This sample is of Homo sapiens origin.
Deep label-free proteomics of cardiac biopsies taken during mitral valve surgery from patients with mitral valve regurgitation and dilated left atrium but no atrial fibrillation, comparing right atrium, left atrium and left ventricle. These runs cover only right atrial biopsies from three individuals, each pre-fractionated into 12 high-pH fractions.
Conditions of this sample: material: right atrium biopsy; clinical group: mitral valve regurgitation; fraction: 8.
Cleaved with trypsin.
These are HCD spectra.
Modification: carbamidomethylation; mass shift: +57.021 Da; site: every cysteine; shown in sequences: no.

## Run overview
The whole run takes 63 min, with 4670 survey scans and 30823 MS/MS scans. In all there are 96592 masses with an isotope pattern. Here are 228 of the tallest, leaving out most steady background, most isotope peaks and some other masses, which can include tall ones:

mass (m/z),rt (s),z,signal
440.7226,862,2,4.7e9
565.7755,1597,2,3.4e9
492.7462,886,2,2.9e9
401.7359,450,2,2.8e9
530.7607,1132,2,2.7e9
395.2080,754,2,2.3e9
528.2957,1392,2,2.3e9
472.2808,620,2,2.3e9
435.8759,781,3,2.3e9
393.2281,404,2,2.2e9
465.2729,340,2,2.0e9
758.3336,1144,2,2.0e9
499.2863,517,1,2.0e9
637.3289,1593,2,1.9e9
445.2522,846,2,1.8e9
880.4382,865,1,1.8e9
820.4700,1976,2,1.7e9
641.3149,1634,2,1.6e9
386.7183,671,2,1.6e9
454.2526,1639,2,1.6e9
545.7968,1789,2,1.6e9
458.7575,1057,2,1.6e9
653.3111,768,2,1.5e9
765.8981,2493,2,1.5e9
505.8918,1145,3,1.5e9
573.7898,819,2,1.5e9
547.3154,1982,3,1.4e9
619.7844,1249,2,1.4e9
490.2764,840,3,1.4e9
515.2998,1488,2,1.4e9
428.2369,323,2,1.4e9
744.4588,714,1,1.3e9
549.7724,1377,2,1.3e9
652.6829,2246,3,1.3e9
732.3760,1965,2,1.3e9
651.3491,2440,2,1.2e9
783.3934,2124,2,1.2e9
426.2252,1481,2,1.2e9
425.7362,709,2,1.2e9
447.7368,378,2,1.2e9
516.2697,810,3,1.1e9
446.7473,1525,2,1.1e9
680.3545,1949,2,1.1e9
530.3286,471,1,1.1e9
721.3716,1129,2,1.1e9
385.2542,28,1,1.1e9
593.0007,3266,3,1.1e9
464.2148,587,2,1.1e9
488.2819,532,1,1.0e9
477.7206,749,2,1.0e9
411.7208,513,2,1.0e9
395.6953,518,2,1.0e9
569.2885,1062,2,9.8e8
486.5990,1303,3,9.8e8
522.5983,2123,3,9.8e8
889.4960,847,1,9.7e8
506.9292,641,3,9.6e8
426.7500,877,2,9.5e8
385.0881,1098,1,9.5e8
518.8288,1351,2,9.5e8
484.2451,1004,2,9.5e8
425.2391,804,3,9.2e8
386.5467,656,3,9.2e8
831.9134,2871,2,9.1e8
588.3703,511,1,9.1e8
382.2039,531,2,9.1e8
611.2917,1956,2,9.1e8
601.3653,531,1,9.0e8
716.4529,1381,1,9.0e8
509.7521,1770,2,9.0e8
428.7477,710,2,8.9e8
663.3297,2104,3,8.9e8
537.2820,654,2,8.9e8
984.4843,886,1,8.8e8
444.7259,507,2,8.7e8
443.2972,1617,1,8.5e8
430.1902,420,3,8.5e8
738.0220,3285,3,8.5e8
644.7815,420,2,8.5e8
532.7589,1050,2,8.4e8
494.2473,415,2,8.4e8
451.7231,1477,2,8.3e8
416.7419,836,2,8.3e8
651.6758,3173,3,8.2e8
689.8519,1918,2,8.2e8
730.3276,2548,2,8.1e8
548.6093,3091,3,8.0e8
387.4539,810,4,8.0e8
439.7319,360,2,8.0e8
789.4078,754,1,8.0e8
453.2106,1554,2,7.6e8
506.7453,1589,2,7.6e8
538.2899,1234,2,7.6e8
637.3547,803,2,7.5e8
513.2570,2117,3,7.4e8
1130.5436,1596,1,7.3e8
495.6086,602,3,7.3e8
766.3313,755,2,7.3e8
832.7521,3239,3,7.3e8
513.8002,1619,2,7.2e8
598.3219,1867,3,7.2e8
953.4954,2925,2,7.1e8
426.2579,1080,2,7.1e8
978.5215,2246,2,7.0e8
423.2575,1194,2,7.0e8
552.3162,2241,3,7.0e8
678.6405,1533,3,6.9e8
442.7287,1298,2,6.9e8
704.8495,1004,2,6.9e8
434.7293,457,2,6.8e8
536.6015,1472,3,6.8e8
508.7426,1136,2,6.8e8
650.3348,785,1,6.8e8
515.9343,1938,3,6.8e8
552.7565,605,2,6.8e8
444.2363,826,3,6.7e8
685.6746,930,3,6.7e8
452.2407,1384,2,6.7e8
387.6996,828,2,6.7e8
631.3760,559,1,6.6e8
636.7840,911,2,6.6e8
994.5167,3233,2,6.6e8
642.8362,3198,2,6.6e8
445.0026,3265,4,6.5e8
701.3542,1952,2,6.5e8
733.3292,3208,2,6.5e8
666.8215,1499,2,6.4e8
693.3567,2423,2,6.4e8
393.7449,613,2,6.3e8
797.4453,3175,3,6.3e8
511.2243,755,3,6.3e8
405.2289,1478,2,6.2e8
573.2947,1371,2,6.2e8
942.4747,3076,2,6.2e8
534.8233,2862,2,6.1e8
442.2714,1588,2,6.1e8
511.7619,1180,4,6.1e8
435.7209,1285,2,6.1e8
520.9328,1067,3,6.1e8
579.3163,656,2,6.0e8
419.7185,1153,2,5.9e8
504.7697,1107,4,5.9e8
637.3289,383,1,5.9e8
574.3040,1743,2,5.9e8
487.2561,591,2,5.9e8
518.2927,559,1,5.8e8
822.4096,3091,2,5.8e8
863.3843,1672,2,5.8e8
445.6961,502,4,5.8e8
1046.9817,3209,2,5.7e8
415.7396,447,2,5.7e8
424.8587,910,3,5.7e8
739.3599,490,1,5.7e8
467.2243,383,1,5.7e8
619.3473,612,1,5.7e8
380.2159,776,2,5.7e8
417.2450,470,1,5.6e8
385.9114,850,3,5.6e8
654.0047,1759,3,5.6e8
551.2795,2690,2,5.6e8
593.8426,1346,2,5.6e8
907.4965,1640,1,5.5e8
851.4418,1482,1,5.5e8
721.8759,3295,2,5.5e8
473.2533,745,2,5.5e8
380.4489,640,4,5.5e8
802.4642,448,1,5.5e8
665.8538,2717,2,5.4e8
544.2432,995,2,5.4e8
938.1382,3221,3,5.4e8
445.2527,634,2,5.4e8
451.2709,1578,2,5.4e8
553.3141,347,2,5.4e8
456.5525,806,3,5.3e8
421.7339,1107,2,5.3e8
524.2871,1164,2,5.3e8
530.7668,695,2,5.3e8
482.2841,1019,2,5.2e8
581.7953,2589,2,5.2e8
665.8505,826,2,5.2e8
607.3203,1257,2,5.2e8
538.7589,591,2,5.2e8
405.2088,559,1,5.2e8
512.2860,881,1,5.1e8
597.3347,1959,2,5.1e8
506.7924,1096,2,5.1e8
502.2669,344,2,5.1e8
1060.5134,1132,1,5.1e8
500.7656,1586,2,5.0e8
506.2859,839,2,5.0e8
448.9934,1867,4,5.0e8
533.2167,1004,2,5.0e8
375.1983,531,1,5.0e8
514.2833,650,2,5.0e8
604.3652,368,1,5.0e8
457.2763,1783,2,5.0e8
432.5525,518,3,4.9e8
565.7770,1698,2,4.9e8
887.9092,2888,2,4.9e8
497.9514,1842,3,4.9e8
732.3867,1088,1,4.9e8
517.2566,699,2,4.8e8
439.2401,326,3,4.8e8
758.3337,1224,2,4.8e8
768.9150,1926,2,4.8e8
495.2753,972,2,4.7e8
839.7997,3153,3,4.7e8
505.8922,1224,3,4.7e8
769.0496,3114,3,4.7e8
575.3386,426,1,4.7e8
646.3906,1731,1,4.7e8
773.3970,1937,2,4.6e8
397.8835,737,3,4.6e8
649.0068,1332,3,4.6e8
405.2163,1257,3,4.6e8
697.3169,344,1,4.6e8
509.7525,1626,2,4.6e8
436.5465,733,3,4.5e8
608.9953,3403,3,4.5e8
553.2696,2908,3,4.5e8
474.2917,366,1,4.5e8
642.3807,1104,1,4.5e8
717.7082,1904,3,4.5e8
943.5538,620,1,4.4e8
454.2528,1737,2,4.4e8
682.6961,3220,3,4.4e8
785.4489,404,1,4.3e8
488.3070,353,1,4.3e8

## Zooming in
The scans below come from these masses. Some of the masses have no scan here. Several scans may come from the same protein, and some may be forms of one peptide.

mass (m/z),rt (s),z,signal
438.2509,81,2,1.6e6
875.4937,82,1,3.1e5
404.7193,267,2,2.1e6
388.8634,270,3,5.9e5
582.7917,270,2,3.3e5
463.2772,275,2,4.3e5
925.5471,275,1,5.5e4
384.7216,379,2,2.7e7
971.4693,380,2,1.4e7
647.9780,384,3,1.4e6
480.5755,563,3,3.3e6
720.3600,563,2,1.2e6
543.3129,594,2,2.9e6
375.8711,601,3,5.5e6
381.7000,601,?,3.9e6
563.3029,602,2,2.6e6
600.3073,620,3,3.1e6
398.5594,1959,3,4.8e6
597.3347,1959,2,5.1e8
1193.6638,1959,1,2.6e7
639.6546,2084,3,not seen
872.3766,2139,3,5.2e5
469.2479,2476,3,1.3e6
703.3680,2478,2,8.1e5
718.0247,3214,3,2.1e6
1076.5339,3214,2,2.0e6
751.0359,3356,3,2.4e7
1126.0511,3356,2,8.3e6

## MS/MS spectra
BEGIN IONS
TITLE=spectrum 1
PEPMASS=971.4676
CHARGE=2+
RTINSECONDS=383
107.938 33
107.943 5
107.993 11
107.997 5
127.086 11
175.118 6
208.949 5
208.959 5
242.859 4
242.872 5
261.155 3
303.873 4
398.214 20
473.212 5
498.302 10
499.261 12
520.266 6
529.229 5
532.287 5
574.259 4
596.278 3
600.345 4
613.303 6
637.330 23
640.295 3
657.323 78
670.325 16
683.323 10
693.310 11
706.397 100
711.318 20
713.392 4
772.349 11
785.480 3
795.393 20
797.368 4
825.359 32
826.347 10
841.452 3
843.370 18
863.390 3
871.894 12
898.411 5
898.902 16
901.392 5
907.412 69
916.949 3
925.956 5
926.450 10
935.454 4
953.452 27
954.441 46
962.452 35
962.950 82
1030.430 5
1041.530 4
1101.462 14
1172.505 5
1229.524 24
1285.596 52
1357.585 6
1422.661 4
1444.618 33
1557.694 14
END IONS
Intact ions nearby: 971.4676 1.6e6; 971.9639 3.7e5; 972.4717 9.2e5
Ion assignments: b(5) (498.302); y(4) (520.266); y(5)-NH3 (640.295); y(5) (657.323); b(7) (713.392); y(6) (772.349); b(9) (841.452); y(16)++ (871.894); b(17)++ (898.411); y(17)-NH3++ (898.902); y(7) (901.392); y(17)++ (907.412); prec-H2O++ (962.452); prec-NH3++ (962.950); y(8) (1030.430); b(11) (1041.530); y(9) (1101.462); y(10) (1172.505); y(11) (1229.524); b(13) (1285.596); y(12) (1357.585); b(14) (1422.661); y(13) (1444.618); y(14) (1557.694)
Best match: KAGQLSQGAAEEDHGCRK
Assignment confidence: 99%
Protein: C-type mannose receptor 2 (MRC2, Q9UBG0)

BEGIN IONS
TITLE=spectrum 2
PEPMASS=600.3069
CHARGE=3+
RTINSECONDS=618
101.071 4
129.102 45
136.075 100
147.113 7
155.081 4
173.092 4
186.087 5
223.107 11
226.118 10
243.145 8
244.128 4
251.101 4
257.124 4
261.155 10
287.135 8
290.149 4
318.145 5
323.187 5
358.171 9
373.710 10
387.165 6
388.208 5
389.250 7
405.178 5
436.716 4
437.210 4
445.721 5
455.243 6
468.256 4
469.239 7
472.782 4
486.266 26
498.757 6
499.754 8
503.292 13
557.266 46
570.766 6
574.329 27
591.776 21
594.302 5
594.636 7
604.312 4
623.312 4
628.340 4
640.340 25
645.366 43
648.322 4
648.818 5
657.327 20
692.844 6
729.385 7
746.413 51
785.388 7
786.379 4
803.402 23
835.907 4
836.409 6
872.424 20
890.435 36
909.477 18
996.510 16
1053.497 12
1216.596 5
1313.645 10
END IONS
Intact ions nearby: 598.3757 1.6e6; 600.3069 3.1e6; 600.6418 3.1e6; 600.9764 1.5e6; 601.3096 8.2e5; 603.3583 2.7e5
Ion assignments: immonium Q (101.071); y(1)-H2O (129.102); immonium Y (136.075); y(1) (147.113); int(PG) (155.081); int(TA) (173.092); int(GQ) (186.087); int(YS-CO) (223.107); int(APG) (226.118); y(2)-H2O (243.145); y(2)-NH3 (244.128); int(YS) (251.101); int(GQA) (257.124); y(2) (261.155); int(TGQ) (287.135); int(PGY) (318.145); y(6)++ (323.187); int(TGQA) (358.171); y(7)++ (373.710); y(3) (389.250); int(PGYS) (405.178); b(9)-H2O++ (436.716); b(9)-NH3++ (437.210); b(9)++ (445.721); y(8)++ (455.243); b(5)-H2O (468.256); b(5)-NH3 (469.239); b(5) (486.266); y(9)++ (498.757); y(4) (503.292); y(5) (574.329); prec-H2O+++ (594.302); prec-NH3+++ (594.636); b(7)-NH3 (623.312); y(6)-NH3 (628.340); b(7) (640.340); y(6) (645.366); y(12)-H2O++ (648.322); b(13)++ (648.818); y(12)++ (657.327); y(13)++ (692.844); y(7)-NH3 (729.385); y(7) (746.413); y(15)++ (785.388); b(8)-NH3 (786.379); b(8) (803.402); y(16)++ (835.907); y(16)++ isotope (836.409); b(9)-H2O (872.424); b(9) (890.435); y(8) (909.477); y(9) (996.510); b(10) (1053.497); y(11) (1216.596); y(12) (1313.645)
Best match: KTGQAPGYSYTAANKNK
Assignment confidence: 99%
Protein: Cytochrome c (CYCS, P99999)

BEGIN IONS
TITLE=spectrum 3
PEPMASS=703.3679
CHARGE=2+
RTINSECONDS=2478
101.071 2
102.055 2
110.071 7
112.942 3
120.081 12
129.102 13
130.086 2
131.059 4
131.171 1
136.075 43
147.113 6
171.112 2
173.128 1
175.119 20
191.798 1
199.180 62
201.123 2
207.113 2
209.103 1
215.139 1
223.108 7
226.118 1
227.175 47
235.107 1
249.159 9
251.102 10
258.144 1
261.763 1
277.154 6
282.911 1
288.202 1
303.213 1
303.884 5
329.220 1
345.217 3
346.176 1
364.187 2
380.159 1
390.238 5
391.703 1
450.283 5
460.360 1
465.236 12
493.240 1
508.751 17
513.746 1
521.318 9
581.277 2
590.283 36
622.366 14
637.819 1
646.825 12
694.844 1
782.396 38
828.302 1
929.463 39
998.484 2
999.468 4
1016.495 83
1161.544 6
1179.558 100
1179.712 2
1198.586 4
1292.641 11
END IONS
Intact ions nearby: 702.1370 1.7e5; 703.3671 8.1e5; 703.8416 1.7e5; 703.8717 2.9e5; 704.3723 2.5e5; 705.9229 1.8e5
Ion assignments: immonium F (120.081); immonium Y (136.075); y(1) (175.119); a(2) (199.180); int(SF-CO) (207.113); int(YS-CO) (223.108); b(2) (227.175); int(SF) (235.107); int(LY-CO) (249.159); int(YS) (251.102); int(LY) (277.154); y(2) (303.213); int(LYS-H2O) (346.176); int(LYS) (364.187); b(3) (390.238); y(6)++ (391.703); y(3) (450.283); y(7)++ (465.236); y(8)++ (508.751); y(4) (521.318); y(9)-H2O++ (581.277); y(9)++ (590.283); y(5) (622.366); y(10)-H2O++ (637.819); y(10)++ (646.825); y(6) (782.396); y(7) (929.463); y(8)-H2O (998.484); y(8)-NH3 (999.468); y(8) (1016.495); y(9)-H2O (1161.544); y(9) (1179.558); y(10) (1292.641)
Best match: ILYSFCTAFKR
Assignment confidence: 99%
Protein: Rab GTPase-activating protein 1-like (RABGAP1L, Q5R372)

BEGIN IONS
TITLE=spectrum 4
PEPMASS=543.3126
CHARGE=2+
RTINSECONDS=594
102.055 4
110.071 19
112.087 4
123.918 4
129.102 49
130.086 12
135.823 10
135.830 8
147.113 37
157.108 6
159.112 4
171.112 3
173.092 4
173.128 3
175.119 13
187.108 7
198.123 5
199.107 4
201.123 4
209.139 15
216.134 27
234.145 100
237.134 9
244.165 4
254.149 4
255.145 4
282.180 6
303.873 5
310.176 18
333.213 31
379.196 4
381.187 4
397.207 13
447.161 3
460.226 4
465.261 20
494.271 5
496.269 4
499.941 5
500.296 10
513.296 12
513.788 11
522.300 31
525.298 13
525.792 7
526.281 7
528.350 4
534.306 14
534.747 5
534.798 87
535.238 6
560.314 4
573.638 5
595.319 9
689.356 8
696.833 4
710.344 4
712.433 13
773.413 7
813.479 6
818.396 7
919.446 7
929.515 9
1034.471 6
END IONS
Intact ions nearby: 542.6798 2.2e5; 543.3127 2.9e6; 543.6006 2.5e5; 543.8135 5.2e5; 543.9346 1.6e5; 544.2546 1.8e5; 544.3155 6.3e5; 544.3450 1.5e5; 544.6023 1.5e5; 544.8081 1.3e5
Ion assignments: immonium E (102.055); immonium R-NH3 (112.087); y(1)-H2O (157.108); y(1) (175.119); y(8)++ (465.261); prec-H2O++ (534.306); prec-NH3++ (534.798); y(7) (773.413); y(8) (929.515)
Best match: RRGEELIGR
Assignment confidence: 90%
Protein: Microtubule-actin cross-linking factor 1, isoforms 1/2/3/4/5 (MACF1, Q9UPN3)

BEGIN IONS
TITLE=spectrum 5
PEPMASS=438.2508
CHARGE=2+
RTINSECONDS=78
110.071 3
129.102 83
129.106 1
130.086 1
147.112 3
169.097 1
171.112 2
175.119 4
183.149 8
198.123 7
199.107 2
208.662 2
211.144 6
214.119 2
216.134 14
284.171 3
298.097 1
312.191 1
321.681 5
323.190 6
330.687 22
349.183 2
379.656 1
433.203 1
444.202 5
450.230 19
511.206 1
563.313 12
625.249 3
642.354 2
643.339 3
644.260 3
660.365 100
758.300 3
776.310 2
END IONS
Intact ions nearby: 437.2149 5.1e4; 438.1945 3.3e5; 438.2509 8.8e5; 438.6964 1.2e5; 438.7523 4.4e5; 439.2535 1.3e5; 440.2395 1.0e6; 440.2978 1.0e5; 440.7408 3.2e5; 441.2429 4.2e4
Ion assignments: y(1) (175.119); int(PL-CO) (183.149); b(2)-H2O (198.123); b(2)-NH3 (199.107); int(PL) (211.144); b(2) (216.134); int(PLT) (312.191); y(6)-H2O++ (321.681); y(6)++ (330.687); y(3) (349.183); y(4)-NH3 (433.203); y(4) (450.230); y(5) (563.313); y(6)-H2O (642.354); y(6)-NH3 (643.339); y(6) (660.365)
Best match: SKPLTSSR
Assignment confidence: 99%
Protein: Ubiquitin carboxyl-terminal hydrolase 28 (USP28, Q96RU2)

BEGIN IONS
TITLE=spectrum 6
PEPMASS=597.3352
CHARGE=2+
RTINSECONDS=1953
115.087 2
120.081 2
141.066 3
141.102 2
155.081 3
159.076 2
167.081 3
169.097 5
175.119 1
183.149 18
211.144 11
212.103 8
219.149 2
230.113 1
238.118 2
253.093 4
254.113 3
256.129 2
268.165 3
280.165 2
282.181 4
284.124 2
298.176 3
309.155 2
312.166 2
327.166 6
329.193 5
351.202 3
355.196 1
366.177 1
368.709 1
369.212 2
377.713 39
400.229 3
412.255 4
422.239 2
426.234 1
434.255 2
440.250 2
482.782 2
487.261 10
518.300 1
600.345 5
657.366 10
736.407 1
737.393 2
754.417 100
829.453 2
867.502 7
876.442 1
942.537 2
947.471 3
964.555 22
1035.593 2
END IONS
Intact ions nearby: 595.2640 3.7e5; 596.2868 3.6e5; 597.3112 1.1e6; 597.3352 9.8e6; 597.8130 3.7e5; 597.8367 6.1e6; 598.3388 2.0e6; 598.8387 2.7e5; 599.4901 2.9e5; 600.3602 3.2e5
Ion assignments: b(2)-H2O (141.066); int(AP-CO) (141.102); int(PG) (155.081); b(2) (159.076); int(AP) (169.097); y(1) (175.119); int(PL-CO) (183.149); int(PL) (211.144); b(3)-H2O (212.103); b(3) (230.113); int(SAP-H2O) (238.118); int(SAP) (256.129); int(LPG) (268.165); int(APL) (282.181); b(4)-H2O (309.155); y(3)-NH3 (312.166); b(4) (327.166); y(3) (329.193); int(PGLS) (355.196); y(8)-H2O++ (368.709); int(SAPL) (369.212); y(8)++ (377.713); y(4) (400.229); a(5) (412.255); b(5)-H2O (422.239); int(PGLSA) (426.234); y(9)++ (434.255); b(5) (440.250); y(10)++ (482.782); y(5) (487.261); y(11)++ (518.300); y(6) (600.345); y(7) (657.366); y(8)-H2O (736.407); y(8)-NH3 (737.393); y(8) (754.417); y(9) (867.502); y(10) (964.555); y(11) (1035.593)
Best match: ASAPLPGLSAPGR
Assignment confidence: 99%
Protein: Heat shock protein beta-6 (HSPB6, O14558)

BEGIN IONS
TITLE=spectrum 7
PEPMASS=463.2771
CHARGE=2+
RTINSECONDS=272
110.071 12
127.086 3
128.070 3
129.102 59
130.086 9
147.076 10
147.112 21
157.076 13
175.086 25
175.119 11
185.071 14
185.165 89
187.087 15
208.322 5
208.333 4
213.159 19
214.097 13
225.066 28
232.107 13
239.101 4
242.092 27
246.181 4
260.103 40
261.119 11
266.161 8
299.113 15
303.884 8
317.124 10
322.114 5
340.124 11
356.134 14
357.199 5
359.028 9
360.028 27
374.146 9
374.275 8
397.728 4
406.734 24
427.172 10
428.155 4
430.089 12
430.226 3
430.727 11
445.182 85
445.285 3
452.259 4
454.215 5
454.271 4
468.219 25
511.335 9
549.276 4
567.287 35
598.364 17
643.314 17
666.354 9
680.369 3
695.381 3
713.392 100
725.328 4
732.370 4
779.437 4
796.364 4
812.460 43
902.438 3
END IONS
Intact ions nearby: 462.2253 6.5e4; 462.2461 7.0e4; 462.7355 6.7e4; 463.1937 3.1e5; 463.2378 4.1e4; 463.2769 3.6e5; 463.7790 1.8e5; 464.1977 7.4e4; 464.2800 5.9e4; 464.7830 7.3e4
Ion assignments: immonium H (110.071); y(1)-H2O (129.102); y(1)-NH3 (130.086); y(1) (147.112); a(2) (185.165); b(2) (213.159); y(2) (246.181); int(DSH-H2O) (322.114); int(DSH) (340.124); y(6)++ (357.199); y(3) (374.275); y(7)-H2O++ (397.728); y(7)++ (406.734); int(SHKV) (452.259); prec-H2O++ (454.271); int(DSHK) (468.219); y(4) (511.335); y(5) (598.364); b(6) (680.369); y(6)-H2O (695.381); y(6) (713.392); b(7) (779.437); y(7) (812.460)
Best match: IVDSHKVK
Assignment confidence: 99%
Protein: Focal adhesion kinase 1 (PTK2, Q05397)

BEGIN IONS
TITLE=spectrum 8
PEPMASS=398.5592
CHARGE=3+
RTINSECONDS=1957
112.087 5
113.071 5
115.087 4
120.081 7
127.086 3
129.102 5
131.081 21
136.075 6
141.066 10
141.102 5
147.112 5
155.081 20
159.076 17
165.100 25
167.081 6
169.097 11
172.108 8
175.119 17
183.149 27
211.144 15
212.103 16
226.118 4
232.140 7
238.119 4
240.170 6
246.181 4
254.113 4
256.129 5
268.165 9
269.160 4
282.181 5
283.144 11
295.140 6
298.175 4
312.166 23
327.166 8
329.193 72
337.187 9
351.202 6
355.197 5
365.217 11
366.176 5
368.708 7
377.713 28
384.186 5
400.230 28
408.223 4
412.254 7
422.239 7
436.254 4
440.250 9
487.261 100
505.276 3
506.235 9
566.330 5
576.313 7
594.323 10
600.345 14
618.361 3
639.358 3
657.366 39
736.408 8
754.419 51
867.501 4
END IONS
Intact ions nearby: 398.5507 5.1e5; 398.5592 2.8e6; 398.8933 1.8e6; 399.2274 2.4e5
Same neutral mass as scan 6, in a different charge state and at about the same time. Recurring here: scan 6's y(3), y(4), y(5), y(6), y(7), y(8), y(8)++ and y(9).
Ion assignments: immonium R-NH3 (112.087); int(PG-CO) (127.086); a(2) (131.081); b(2)-H2O (141.066); int(AP-CO) (141.102); int(PG) (155.081); b(2) (159.076); y(3)++ (165.100); int(AP) (169.097); y(1) (175.119); int(PL-CO) (183.149); int(PL) (211.144); b(3)-H2O (212.103); int(APG) (226.118); y(2) (232.140); int(SAP-H2O) (238.119); int(SAP) (256.129); int(LPG) (268.165); int(APL) (282.181); y(3)-NH3 (312.166); b(4) (327.166); y(3) (329.193); int(PGLS) (355.197); int(PLPG) (365.217); y(8)-H2O++ (368.708); y(8)++ (377.713); y(4) (400.230); a(5) (412.254); b(5)-H2O (422.239); b(5) (440.250); y(5) (487.261); a(7) (566.330); b(7)-H2O (576.313); b(7) (594.323); y(6) (600.345); y(7)-H2O (639.358); y(7) (657.366); y(8)-H2O (736.408); y(8) (754.419); y(9) (867.501)
Best match: ASAPLPGLSAPGR
Assignment confidence: 99%
Protein: Heat shock protein beta-6 (HSPB6, O14558)

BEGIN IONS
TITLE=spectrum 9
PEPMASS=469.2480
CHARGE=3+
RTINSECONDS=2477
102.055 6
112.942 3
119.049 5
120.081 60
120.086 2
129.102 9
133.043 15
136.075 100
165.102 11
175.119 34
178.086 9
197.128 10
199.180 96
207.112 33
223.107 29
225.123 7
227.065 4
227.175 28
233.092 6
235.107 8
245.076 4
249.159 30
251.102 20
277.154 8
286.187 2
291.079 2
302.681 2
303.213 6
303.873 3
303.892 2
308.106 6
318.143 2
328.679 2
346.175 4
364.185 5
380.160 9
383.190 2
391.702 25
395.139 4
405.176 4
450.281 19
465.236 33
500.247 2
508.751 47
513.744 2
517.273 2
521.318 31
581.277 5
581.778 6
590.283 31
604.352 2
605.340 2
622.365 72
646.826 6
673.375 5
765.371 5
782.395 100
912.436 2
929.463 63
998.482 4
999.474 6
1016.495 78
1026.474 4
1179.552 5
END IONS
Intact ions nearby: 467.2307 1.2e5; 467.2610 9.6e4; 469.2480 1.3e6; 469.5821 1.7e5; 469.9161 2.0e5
The same neutral mass as scan 3, at another charge and at about the same time. The peaks in common include scan 3's y(6)++, y(7), y(7)++, y(8), y(8)++, y(9), y(9)++ and y(10)++.
Ion assignments: immonium F (120.081); immonium C(cam) (133.043); immonium Y (136.075); y(1) (175.119); a(2) (199.180); int(SF-CO) (207.112); int(YS-CO) (223.107); b(2) (227.175); int(YS-H2O) (233.092); int(SF) (235.107); int(LY-CO) (249.159); int(YS) (251.102); int(LY) (277.154); y(2)-NH3 (286.187); y(5)-H2O++ (302.681); y(2) (303.213); int(FC) (308.106); int(LYS-H2O) (346.175); int(LYS) (364.185); y(6)-NH3++ (383.190); y(6)++ (391.702); int(SFC) (395.139); y(3) (450.281); y(7)++ (465.236); y(8)++ (508.751); y(4) (521.318); y(9)-H2O++ (581.277); y(9)-H2O++ isotope (581.778); y(9)++ (590.283); y(5)-H2O (604.352); y(5)-NH3 (605.340); y(5) (622.365); y(10)++ (646.826); y(6)-NH3 (765.371); y(6) (782.395); y(7)-NH3 (912.436); y(7) (929.463); y(8)-H2O (998.482); y(8)-NH3 (999.474); y(8) (1016.495); y(9) (1179.552)
Best match: ILYSFCTAFKR
Assignment confidence: 99%
Protein: Rab GTPase-activating protein 1-like (RABGAP1L, Q5R372)

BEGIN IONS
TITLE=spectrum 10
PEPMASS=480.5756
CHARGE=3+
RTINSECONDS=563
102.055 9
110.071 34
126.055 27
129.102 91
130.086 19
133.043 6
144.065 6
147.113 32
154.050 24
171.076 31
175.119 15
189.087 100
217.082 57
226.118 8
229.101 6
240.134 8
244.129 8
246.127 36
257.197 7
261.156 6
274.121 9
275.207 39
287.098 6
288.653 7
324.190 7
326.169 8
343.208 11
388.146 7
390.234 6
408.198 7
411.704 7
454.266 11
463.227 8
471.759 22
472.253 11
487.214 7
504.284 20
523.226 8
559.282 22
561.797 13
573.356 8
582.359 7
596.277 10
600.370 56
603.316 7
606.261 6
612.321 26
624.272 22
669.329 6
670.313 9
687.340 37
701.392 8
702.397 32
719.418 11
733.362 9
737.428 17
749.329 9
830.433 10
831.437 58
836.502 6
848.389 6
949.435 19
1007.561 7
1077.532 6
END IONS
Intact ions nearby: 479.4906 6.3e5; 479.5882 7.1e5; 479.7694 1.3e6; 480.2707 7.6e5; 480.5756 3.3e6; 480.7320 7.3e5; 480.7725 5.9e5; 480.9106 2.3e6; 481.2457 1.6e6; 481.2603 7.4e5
Ion assignments: immonium E (102.055); immonium H (110.071); y(1)-H2O (129.102); y(1)-NH3 (130.086); y(1) (147.113); a(2) (189.087); b(2) (217.082); y(2)-H2O (257.197); y(2) (275.207); int(DGN) (287.098); int(PLD) (326.169); int(TDGN) (388.146); y(3) (390.234); int(GNVH) (408.198); int(PLDK) (454.266); int(HPLD) (463.227); y(9)++ (504.284); y(10)++ (561.797); y(5)-H2O (582.359); y(5) (600.370); y(11)-H2O++ (603.316); y(11)++ (612.321); y(6)-H2O (719.418); y(6) (737.428); y(7) (836.502); y(9) (1007.561)
Best match: SETDGNVHPLDKK
Assignment confidence: 99%
Protein: Microtubule-actin cross-linking factor 1, isoforms 1/2/3/4/5 (MACF1, Q9UPN3)

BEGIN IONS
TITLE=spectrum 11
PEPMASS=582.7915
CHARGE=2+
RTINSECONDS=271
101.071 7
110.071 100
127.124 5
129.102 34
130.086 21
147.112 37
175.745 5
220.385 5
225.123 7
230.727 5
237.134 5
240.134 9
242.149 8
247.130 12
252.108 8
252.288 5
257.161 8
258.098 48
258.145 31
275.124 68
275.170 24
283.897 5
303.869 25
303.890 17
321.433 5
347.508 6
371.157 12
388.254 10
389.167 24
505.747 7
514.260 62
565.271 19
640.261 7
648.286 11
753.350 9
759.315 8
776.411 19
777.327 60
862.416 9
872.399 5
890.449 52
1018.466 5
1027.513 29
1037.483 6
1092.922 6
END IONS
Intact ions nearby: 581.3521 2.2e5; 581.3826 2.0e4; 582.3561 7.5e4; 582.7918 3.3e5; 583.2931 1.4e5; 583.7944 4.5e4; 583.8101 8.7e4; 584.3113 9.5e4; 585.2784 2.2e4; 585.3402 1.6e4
Ion assignments: immonium Q (101.071); immonium H (110.071); y(1)-H2O (129.102); y(1)-NH3 (130.086); y(1) (147.112); int(LQ) (242.149); a(2) (247.130); int(HN) (252.108); y(2)-H2O (257.161); y(2)-NH3 (258.145); b(2) (275.124); y(2) (275.170); b(3)-H2O (371.157); y(3) (388.254); b(3) (389.167); y(9)-NH3++ (505.747); y(9)++ (514.260); b(6) (648.286); b(7)-H2O (759.315); y(7) (776.411); b(7) (777.327); b(8)-H2O (872.399); y(8) (890.449); b(9) (1018.466); y(9) (1027.513)
Best match: HHNSTAELQK
Assignment confidence: 99%
Protein: Multidrug resistance-associated protein 1 (ABCC1, P33527)

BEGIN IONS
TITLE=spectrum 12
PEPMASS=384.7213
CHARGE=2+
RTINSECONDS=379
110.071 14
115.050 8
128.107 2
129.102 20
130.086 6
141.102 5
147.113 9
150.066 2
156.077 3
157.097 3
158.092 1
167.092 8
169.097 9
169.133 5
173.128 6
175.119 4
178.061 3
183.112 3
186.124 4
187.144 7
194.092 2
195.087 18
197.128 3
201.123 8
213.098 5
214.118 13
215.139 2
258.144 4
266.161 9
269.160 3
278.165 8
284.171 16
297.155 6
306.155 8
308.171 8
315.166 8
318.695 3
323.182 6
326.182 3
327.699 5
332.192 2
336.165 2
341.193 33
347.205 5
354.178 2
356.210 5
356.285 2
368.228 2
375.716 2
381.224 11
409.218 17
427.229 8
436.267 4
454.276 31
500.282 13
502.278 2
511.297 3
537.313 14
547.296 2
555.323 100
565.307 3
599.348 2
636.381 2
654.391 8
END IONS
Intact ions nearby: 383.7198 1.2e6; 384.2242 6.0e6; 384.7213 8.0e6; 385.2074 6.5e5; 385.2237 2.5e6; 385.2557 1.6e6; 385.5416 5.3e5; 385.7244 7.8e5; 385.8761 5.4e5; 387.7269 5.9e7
Ion assignments: immonium H (110.071); b(2) (115.050); y(1)-H2O (129.102); y(1)-NH3 (130.086); y(1) (147.113); int(GV) (157.097); int(GH-CO) (167.092); int(VT-CO) (173.128); int(VT-H2O) (183.112); a(3) (186.124); int(TL-CO) (187.144); int(GH) (195.087); int(TL-H2O) (197.128); int(VT) (201.123); b(3) (214.118); int(TL) (215.139); int(GVT) (258.144); y(2)-H2O (266.161); y(5)-H2O++ (269.160); y(5)++ (278.165); y(2) (284.171); b(4)-H2O (297.155); int(LGH) (308.171); b(4) (315.166); y(6)-H2O++ (318.695); y(3)-H2O (323.182); y(6)++ (327.699); y(3) (341.193); y(7)-H2O++ (347.205); y(7)++ (356.210); prec-H2O++ (375.716); int(TLGH) (409.218); y(4)-H2O (436.267); y(4) (454.276); y(5)-H2O (537.313); y(5) (555.323); y(6)-H2O (636.381); y(6) (654.391)
Best match: GGVTLGHK
Assignment confidence: 99%
Protein: Sorbitol dehydrogenase (SORD, Q00796)

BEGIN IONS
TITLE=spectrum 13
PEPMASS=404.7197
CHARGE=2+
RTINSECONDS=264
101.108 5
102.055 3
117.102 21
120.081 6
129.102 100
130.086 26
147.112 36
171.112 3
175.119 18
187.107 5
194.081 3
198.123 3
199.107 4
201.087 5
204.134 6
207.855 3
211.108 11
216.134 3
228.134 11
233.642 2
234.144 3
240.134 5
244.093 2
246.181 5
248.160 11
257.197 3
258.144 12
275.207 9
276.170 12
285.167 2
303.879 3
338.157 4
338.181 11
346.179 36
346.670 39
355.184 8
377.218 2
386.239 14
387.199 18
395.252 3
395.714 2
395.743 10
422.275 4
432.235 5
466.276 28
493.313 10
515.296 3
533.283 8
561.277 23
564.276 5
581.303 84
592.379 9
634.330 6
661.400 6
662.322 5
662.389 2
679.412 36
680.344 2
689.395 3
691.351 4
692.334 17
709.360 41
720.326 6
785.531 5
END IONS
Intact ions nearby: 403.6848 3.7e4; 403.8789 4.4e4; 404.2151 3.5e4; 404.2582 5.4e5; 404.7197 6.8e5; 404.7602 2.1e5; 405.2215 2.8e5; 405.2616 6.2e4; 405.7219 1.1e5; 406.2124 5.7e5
Ion assignments: no ion series assigned
Best match: no peptide assigned
Several fragments fit a peptide of similar m/z: KSVAFKK (2+, m/z 404.26): y(1) (147.112); b(2) (216.134); y(2) (275.207); b(4) (386.239); y(3) (422.275); y(4) (493.313); y(5) (592.379); b(6) (661.400); y(6) (679.412)

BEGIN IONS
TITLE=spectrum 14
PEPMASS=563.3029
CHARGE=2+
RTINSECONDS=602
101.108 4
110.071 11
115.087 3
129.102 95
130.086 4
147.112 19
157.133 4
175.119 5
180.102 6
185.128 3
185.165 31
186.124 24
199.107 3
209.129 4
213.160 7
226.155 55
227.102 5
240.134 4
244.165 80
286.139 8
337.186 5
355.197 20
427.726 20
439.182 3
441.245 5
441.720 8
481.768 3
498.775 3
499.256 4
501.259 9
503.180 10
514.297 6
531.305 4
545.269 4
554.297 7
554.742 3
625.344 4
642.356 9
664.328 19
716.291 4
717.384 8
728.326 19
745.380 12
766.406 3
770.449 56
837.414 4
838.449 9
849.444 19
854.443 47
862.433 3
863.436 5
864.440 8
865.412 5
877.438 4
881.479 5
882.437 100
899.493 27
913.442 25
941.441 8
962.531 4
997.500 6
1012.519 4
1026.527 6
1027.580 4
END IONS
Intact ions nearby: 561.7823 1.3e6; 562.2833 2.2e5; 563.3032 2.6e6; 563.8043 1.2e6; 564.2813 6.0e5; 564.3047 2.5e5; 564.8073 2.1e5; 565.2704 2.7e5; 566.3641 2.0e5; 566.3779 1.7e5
Ion assignments: immonium K (101.108); immonium H (110.071); y(1)-H2O (129.102); y(1)-NH3 (130.086); y(1) (147.112); a(2) (157.133); b(2) (185.128); y(2)-H2O (226.155); y(2) (244.165); b(7)++ (441.720); b(4) (501.259); prec-H2O++ (554.297); y(5) (625.344); a(6) (717.384); b(6) (745.380); a(7) (854.443); b(7)-NH3 (865.412); b(7) (882.437); y(8) (1012.519)
Best match: LACRPFHPK
Assignment confidence: 99%
Protein: 3-oxoacyl-[acyl-carrier-protein] synthase, mitochondrial (OXSM, Q9NWU1)

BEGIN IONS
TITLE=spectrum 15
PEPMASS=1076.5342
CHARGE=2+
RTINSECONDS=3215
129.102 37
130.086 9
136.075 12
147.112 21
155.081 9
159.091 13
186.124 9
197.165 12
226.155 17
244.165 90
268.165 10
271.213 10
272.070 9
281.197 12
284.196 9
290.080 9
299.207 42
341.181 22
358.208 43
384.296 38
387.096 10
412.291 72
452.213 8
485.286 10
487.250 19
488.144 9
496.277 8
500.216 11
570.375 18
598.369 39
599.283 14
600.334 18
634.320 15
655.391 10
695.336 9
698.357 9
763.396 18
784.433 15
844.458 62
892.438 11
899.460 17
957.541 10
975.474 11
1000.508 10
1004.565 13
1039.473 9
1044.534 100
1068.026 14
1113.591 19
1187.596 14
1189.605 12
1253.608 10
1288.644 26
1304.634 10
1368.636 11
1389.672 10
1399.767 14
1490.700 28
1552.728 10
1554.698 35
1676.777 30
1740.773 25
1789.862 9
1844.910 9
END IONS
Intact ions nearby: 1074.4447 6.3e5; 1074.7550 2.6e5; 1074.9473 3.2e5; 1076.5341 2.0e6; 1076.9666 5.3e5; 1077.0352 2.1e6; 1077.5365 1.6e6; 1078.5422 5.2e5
Ion assignments: y(1)-H2O (129.102); y(1)-NH3 (130.086); immonium Y (136.075); y(1) (147.112); immonium W (159.091); b(2) (186.124); y(2)-H2O (226.155); y(2) (244.165); a(3) (271.213); b(3)-H2O (281.197); int(GII) (284.196); b(3) (299.207); y(3)-NH3 (341.181); y(3) (358.208); a(4) (384.296); b(4) (412.291); y(4) (487.250); a(5) (570.375); b(5) (598.369); y(5) (600.334); b(6) (655.391); b(12)++ (695.336); y(6) (763.396); b(7) (784.433); y(7) (892.438); b(8) (899.460); y(8)-CH4SO (975.474); b(9) (1000.508); y(8) (1039.473); prec-CH4SO++ (1044.534); prec-NH3++ (1068.026); b(10) (1113.591); y(10)-CH4SO (1189.605); y(10) (1253.608); y(11)-CH4SO (1304.634); y(11) (1368.636); b(12) (1389.672); y(13)-CH4SO (1490.700); b(13) (1552.728); y(13) (1554.698); y(14)-CH4SO (1676.777); y(14) (1740.773); y(15)-CH4SO (1789.862); b(16)-CH4SO (1844.910)
Best match: KGIIWGEDTLM[Oxidation]EYLENPK
Assignment confidence: 99%
Protein: Cytochrome c (CYCS, P99999)

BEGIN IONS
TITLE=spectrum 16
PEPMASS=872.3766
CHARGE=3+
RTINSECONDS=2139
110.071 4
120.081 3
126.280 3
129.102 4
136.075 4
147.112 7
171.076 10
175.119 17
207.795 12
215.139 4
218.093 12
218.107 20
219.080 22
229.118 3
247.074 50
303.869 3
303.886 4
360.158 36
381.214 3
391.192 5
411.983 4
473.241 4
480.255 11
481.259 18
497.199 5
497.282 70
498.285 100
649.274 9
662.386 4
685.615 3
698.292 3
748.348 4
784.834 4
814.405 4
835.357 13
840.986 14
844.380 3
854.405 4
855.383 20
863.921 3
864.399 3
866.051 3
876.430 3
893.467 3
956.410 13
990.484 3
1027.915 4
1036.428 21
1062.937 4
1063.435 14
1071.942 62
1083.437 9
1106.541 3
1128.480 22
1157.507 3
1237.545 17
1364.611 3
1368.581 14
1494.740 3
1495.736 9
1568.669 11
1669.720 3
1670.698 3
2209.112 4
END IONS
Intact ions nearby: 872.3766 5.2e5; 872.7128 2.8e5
Ion assignments: y(1) (175.119); a(2) (219.080); int(VE) (229.118); b(2) (247.074); b(3) (360.158); y(3) (391.192); b(4) (473.241); y(5) (649.274); y(6) (748.348); y(13)++ (784.834); y(14)++ (835.357); y(7) (876.430); y(16)++ (956.410); y(8) (990.484); y(17)-NH3++ (1027.915); y(17)++ (1036.428); y(18)-H2O++ (1062.937); y(18)-NH3++ (1063.435); y(18)++ (1071.942); y(19)++ (1128.480); y(10) (1237.545); y(11) (1368.581); y(13) (1568.669); y(14) (1669.720)
Best match: DMLIACNQTAEMSCNKVEESER
Assignment confidence: 99%
Protein: Microtubule-actin cross-linking factor 1, isoforms 1/2/3/4/5 (MACF1, Q9UPN3)

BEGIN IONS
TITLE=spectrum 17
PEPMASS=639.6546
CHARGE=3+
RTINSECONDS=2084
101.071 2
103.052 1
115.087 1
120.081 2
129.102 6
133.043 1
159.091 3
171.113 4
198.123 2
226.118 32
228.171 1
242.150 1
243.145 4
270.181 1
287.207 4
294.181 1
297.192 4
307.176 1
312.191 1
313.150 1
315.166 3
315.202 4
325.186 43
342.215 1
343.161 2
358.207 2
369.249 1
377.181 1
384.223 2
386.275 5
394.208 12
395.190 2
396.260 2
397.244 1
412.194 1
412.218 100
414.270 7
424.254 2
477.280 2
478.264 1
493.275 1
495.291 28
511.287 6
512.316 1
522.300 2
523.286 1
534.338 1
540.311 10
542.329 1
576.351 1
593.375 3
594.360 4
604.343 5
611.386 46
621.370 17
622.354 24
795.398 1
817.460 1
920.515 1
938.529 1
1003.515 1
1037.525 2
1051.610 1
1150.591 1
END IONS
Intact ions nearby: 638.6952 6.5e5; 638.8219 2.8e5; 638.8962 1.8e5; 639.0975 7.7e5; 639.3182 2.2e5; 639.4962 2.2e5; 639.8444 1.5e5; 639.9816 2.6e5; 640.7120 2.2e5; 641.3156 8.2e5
Ion assignments: no ion series assigned
Best match: no confident match

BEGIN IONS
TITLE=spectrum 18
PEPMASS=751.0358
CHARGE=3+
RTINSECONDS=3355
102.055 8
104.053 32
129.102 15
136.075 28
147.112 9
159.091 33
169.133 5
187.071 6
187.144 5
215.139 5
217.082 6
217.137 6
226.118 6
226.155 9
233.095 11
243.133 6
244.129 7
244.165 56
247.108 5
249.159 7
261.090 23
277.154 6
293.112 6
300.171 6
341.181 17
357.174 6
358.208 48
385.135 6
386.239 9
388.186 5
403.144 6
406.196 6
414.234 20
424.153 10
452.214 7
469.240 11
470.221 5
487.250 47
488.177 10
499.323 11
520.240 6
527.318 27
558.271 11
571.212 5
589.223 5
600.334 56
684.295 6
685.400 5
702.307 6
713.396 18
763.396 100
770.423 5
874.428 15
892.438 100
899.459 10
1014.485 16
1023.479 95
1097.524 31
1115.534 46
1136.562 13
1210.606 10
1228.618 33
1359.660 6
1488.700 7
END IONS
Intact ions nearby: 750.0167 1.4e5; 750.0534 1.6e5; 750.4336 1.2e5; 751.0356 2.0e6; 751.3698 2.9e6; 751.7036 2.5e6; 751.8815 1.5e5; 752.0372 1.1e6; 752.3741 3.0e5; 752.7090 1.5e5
Compared with scan 15, this peptide measures about 99.03 Da heavier. Recurring here: scan 15's y(1), y(2), y(3), y(4), y(5), y(6) and y(7). Shifted by that mass: scan 15's b(12) to 1488.700 (b(13) here).
Ion assignments: immonium E (102.055); immonium M (104.053); y(1)-H2O (129.102); immonium Y (136.075); y(1) (147.112); immonium W (159.091); int(GE) (187.071); int(TL-CO) (187.144); int(TL) (215.139); int(DT) (217.082); b(2)-H2O (226.118); y(2)-H2O (226.155); int(ME-CO) (233.095); int(LE) (243.133); b(2) (244.129); y(2) (244.165); int(YL-CO) (249.159); int(ME) (261.090); int(YL) (277.154); int(EY) (293.112); int(IW) (300.171); y(3)-NH3 (341.181); int(LEN) (357.174); y(3) (358.208); a(4) (386.239); int(EYL-H2O) (388.186); int(GEDT) (403.144); int(EYL) (406.196); b(4) (414.234); int(MEY) (424.153); y(4)-H2O (469.240); y(4)-NH3 (470.221); y(4) (487.250); int(WGED) (488.177); a(5) (499.323); int(YLEN) (520.240); b(5) (527.318); b(10)++ (558.271); y(5) (600.334); a(6) (685.400); b(6) (713.396); y(6) (763.396); b(7) (770.423); y(7)-H2O (874.428); y(7) (892.438); b(8) (899.459); b(9) (1014.485); y(8) (1023.479); b(10)-H2O (1097.524); b(10) (1115.534); y(9) (1136.562); b(11)-H2O (1210.606); b(11) (1228.618); b(12) (1359.660); b(13) (1488.700)
Best match: N[Deamidated]KGIIWGEDTLMEYLENPK
Assignment confidence: 99%
Protein: Cytochrome c (CYCS, P99999)

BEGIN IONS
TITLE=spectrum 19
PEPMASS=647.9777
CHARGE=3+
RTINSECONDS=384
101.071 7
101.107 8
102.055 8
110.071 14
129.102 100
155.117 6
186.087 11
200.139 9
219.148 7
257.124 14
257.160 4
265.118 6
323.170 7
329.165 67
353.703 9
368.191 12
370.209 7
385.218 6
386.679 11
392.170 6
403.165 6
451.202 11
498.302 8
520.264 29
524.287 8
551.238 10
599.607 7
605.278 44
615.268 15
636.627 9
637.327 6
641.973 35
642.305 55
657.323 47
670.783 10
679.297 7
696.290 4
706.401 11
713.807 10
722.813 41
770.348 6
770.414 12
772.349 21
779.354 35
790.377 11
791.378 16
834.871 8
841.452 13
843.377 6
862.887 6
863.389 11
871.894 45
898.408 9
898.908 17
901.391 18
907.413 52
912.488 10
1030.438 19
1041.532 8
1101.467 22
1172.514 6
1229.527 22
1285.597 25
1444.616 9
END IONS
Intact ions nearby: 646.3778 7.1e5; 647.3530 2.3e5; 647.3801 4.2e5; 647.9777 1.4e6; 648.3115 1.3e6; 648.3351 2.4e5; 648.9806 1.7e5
Same neutral mass as scan 1, at another charge and at about the same time. The peaks in common include that scan's y(7), y(8), y(9), y(10), y(11), y(13), y(16)++ and y(17)++.
Ion assignments: immonium Q (101.071); a(1) (101.107); immonium E (102.055); immonium H (110.071); y(1)-H2O (129.102); int(GQ) (186.087); b(2) (200.139); int(AGQ) (257.124); b(3) (257.160); y(5)++ (329.165); b(4)-NH3 (368.191); int(AGQL) (370.209); b(4) (385.218); y(6)++ (386.679); y(7)++ (451.202); b(5) (498.302); y(4) (520.264); y(9)++ (551.238); y(17)+++ (605.278); y(11)++ (615.268); prec-H2O+++ (641.973); prec-NH3+++ (642.305); y(5) (657.323); y(12)-NH3++ (670.783); y(12)++ (679.297); y(13)-H2O++ (713.807); y(13)++ (722.813); y(14)-H2O++ (770.348); b(8) (770.414); y(6) (772.349); y(14)++ (779.354); y(15)-NH3++ (834.871); b(9) (841.452); y(15)++ (843.377); y(16)-H2O++ (862.887); y(16)-NH3++ (863.389); y(16)++ (871.894); b(17)++ (898.408); y(17)-NH3++ (898.908); y(7) (901.391); y(17)++ (907.413); b(10) (912.488); y(8) (1030.438); b(11) (1041.532); y(9) (1101.467); y(10) (1172.514); y(11) (1229.527); b(13) (1285.597); y(13) (1444.616)
Best match: KAGQLSQGAAEEDHGCRK
Assignment confidence: 99%
Protein: C-type mannose receptor 2 (MRC2, Q9UBG0)

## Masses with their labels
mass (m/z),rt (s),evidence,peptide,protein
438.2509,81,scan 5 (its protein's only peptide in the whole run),SKPLTSSR,USP28 (rests on one peptide)
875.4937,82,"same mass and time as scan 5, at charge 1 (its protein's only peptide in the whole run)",SKPLTSSR,USP28 (rests on one peptide)
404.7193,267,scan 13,unassigned,-
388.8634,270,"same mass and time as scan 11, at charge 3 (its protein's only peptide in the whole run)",HHNSTAELQK,ABCC1 (rests on one peptide)
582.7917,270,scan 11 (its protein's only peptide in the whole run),HHNSTAELQK,ABCC1 (rests on one peptide)
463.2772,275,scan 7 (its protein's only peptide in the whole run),IVDSHKVK,PTK2 (rests on one peptide)
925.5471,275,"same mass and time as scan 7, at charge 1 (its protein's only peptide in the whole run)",IVDSHKVK,PTK2 (rests on one peptide)
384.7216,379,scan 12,GGVTLGHK,SORD
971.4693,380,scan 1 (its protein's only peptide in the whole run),KAGQLSQGAAEEDHGCRK,MRC2 (rests on one peptide)
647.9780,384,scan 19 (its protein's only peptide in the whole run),KAGQLSQGAAEEDHGCRK,MRC2 (rests on one peptide)
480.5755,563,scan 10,SETDGNVHPLDKK,MACF1
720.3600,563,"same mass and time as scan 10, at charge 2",SETDGNVHPLDKK,MACF1
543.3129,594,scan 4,RRGEELIGR,MACF1
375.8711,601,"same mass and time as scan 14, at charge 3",LACRPFHPK,OXSM
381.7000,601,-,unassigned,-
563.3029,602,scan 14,LACRPFHPK,OXSM
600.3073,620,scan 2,KTGQAPGYSYTAANKNK,CYCS
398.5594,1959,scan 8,ASAPLPGLSAPGR,HSPB6
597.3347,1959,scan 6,ASAPLPGLSAPGR,HSPB6
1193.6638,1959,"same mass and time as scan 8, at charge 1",ASAPLPGLSAPGR,HSPB6
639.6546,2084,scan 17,unassigned,-
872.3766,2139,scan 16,DMLIACNQTAEMSCNKVEESER,MACF1
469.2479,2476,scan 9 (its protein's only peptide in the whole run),ILYSFCTAFKR,RABGAP1L (rests on one peptide)
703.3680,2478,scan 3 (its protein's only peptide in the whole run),ILYSFCTAFKR,RABGAP1L (rests on one peptide)
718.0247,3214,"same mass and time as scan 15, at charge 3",KGIIWGEDTLM[Oxidation]EYLENPK,CYCS
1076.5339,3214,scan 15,KGIIWGEDTLM[Oxidation]EYLENPK,CYCS
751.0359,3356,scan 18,N[Deamidated]KGIIWGEDTLMEYLENPK,CYCS
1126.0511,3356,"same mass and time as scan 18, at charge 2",N[Deamidated]KGIIWGEDTLMEYLENPK,CYCS

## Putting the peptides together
- Scans 2, 15 and 18: 3 peptides of Cytochrome c (CYCS, P99999). These scans cover residues 40-73 of its 105 residues.
- Scans 4, 10 and 16: 3 peptides of Microtubule-actin cross-linking factor 1, isoforms 1/2/3/4/5 (MACF1, Q9UPN3). These scans cover residues 2220-2232, 2797-2818 and 5953-5961 of its 7388 residues.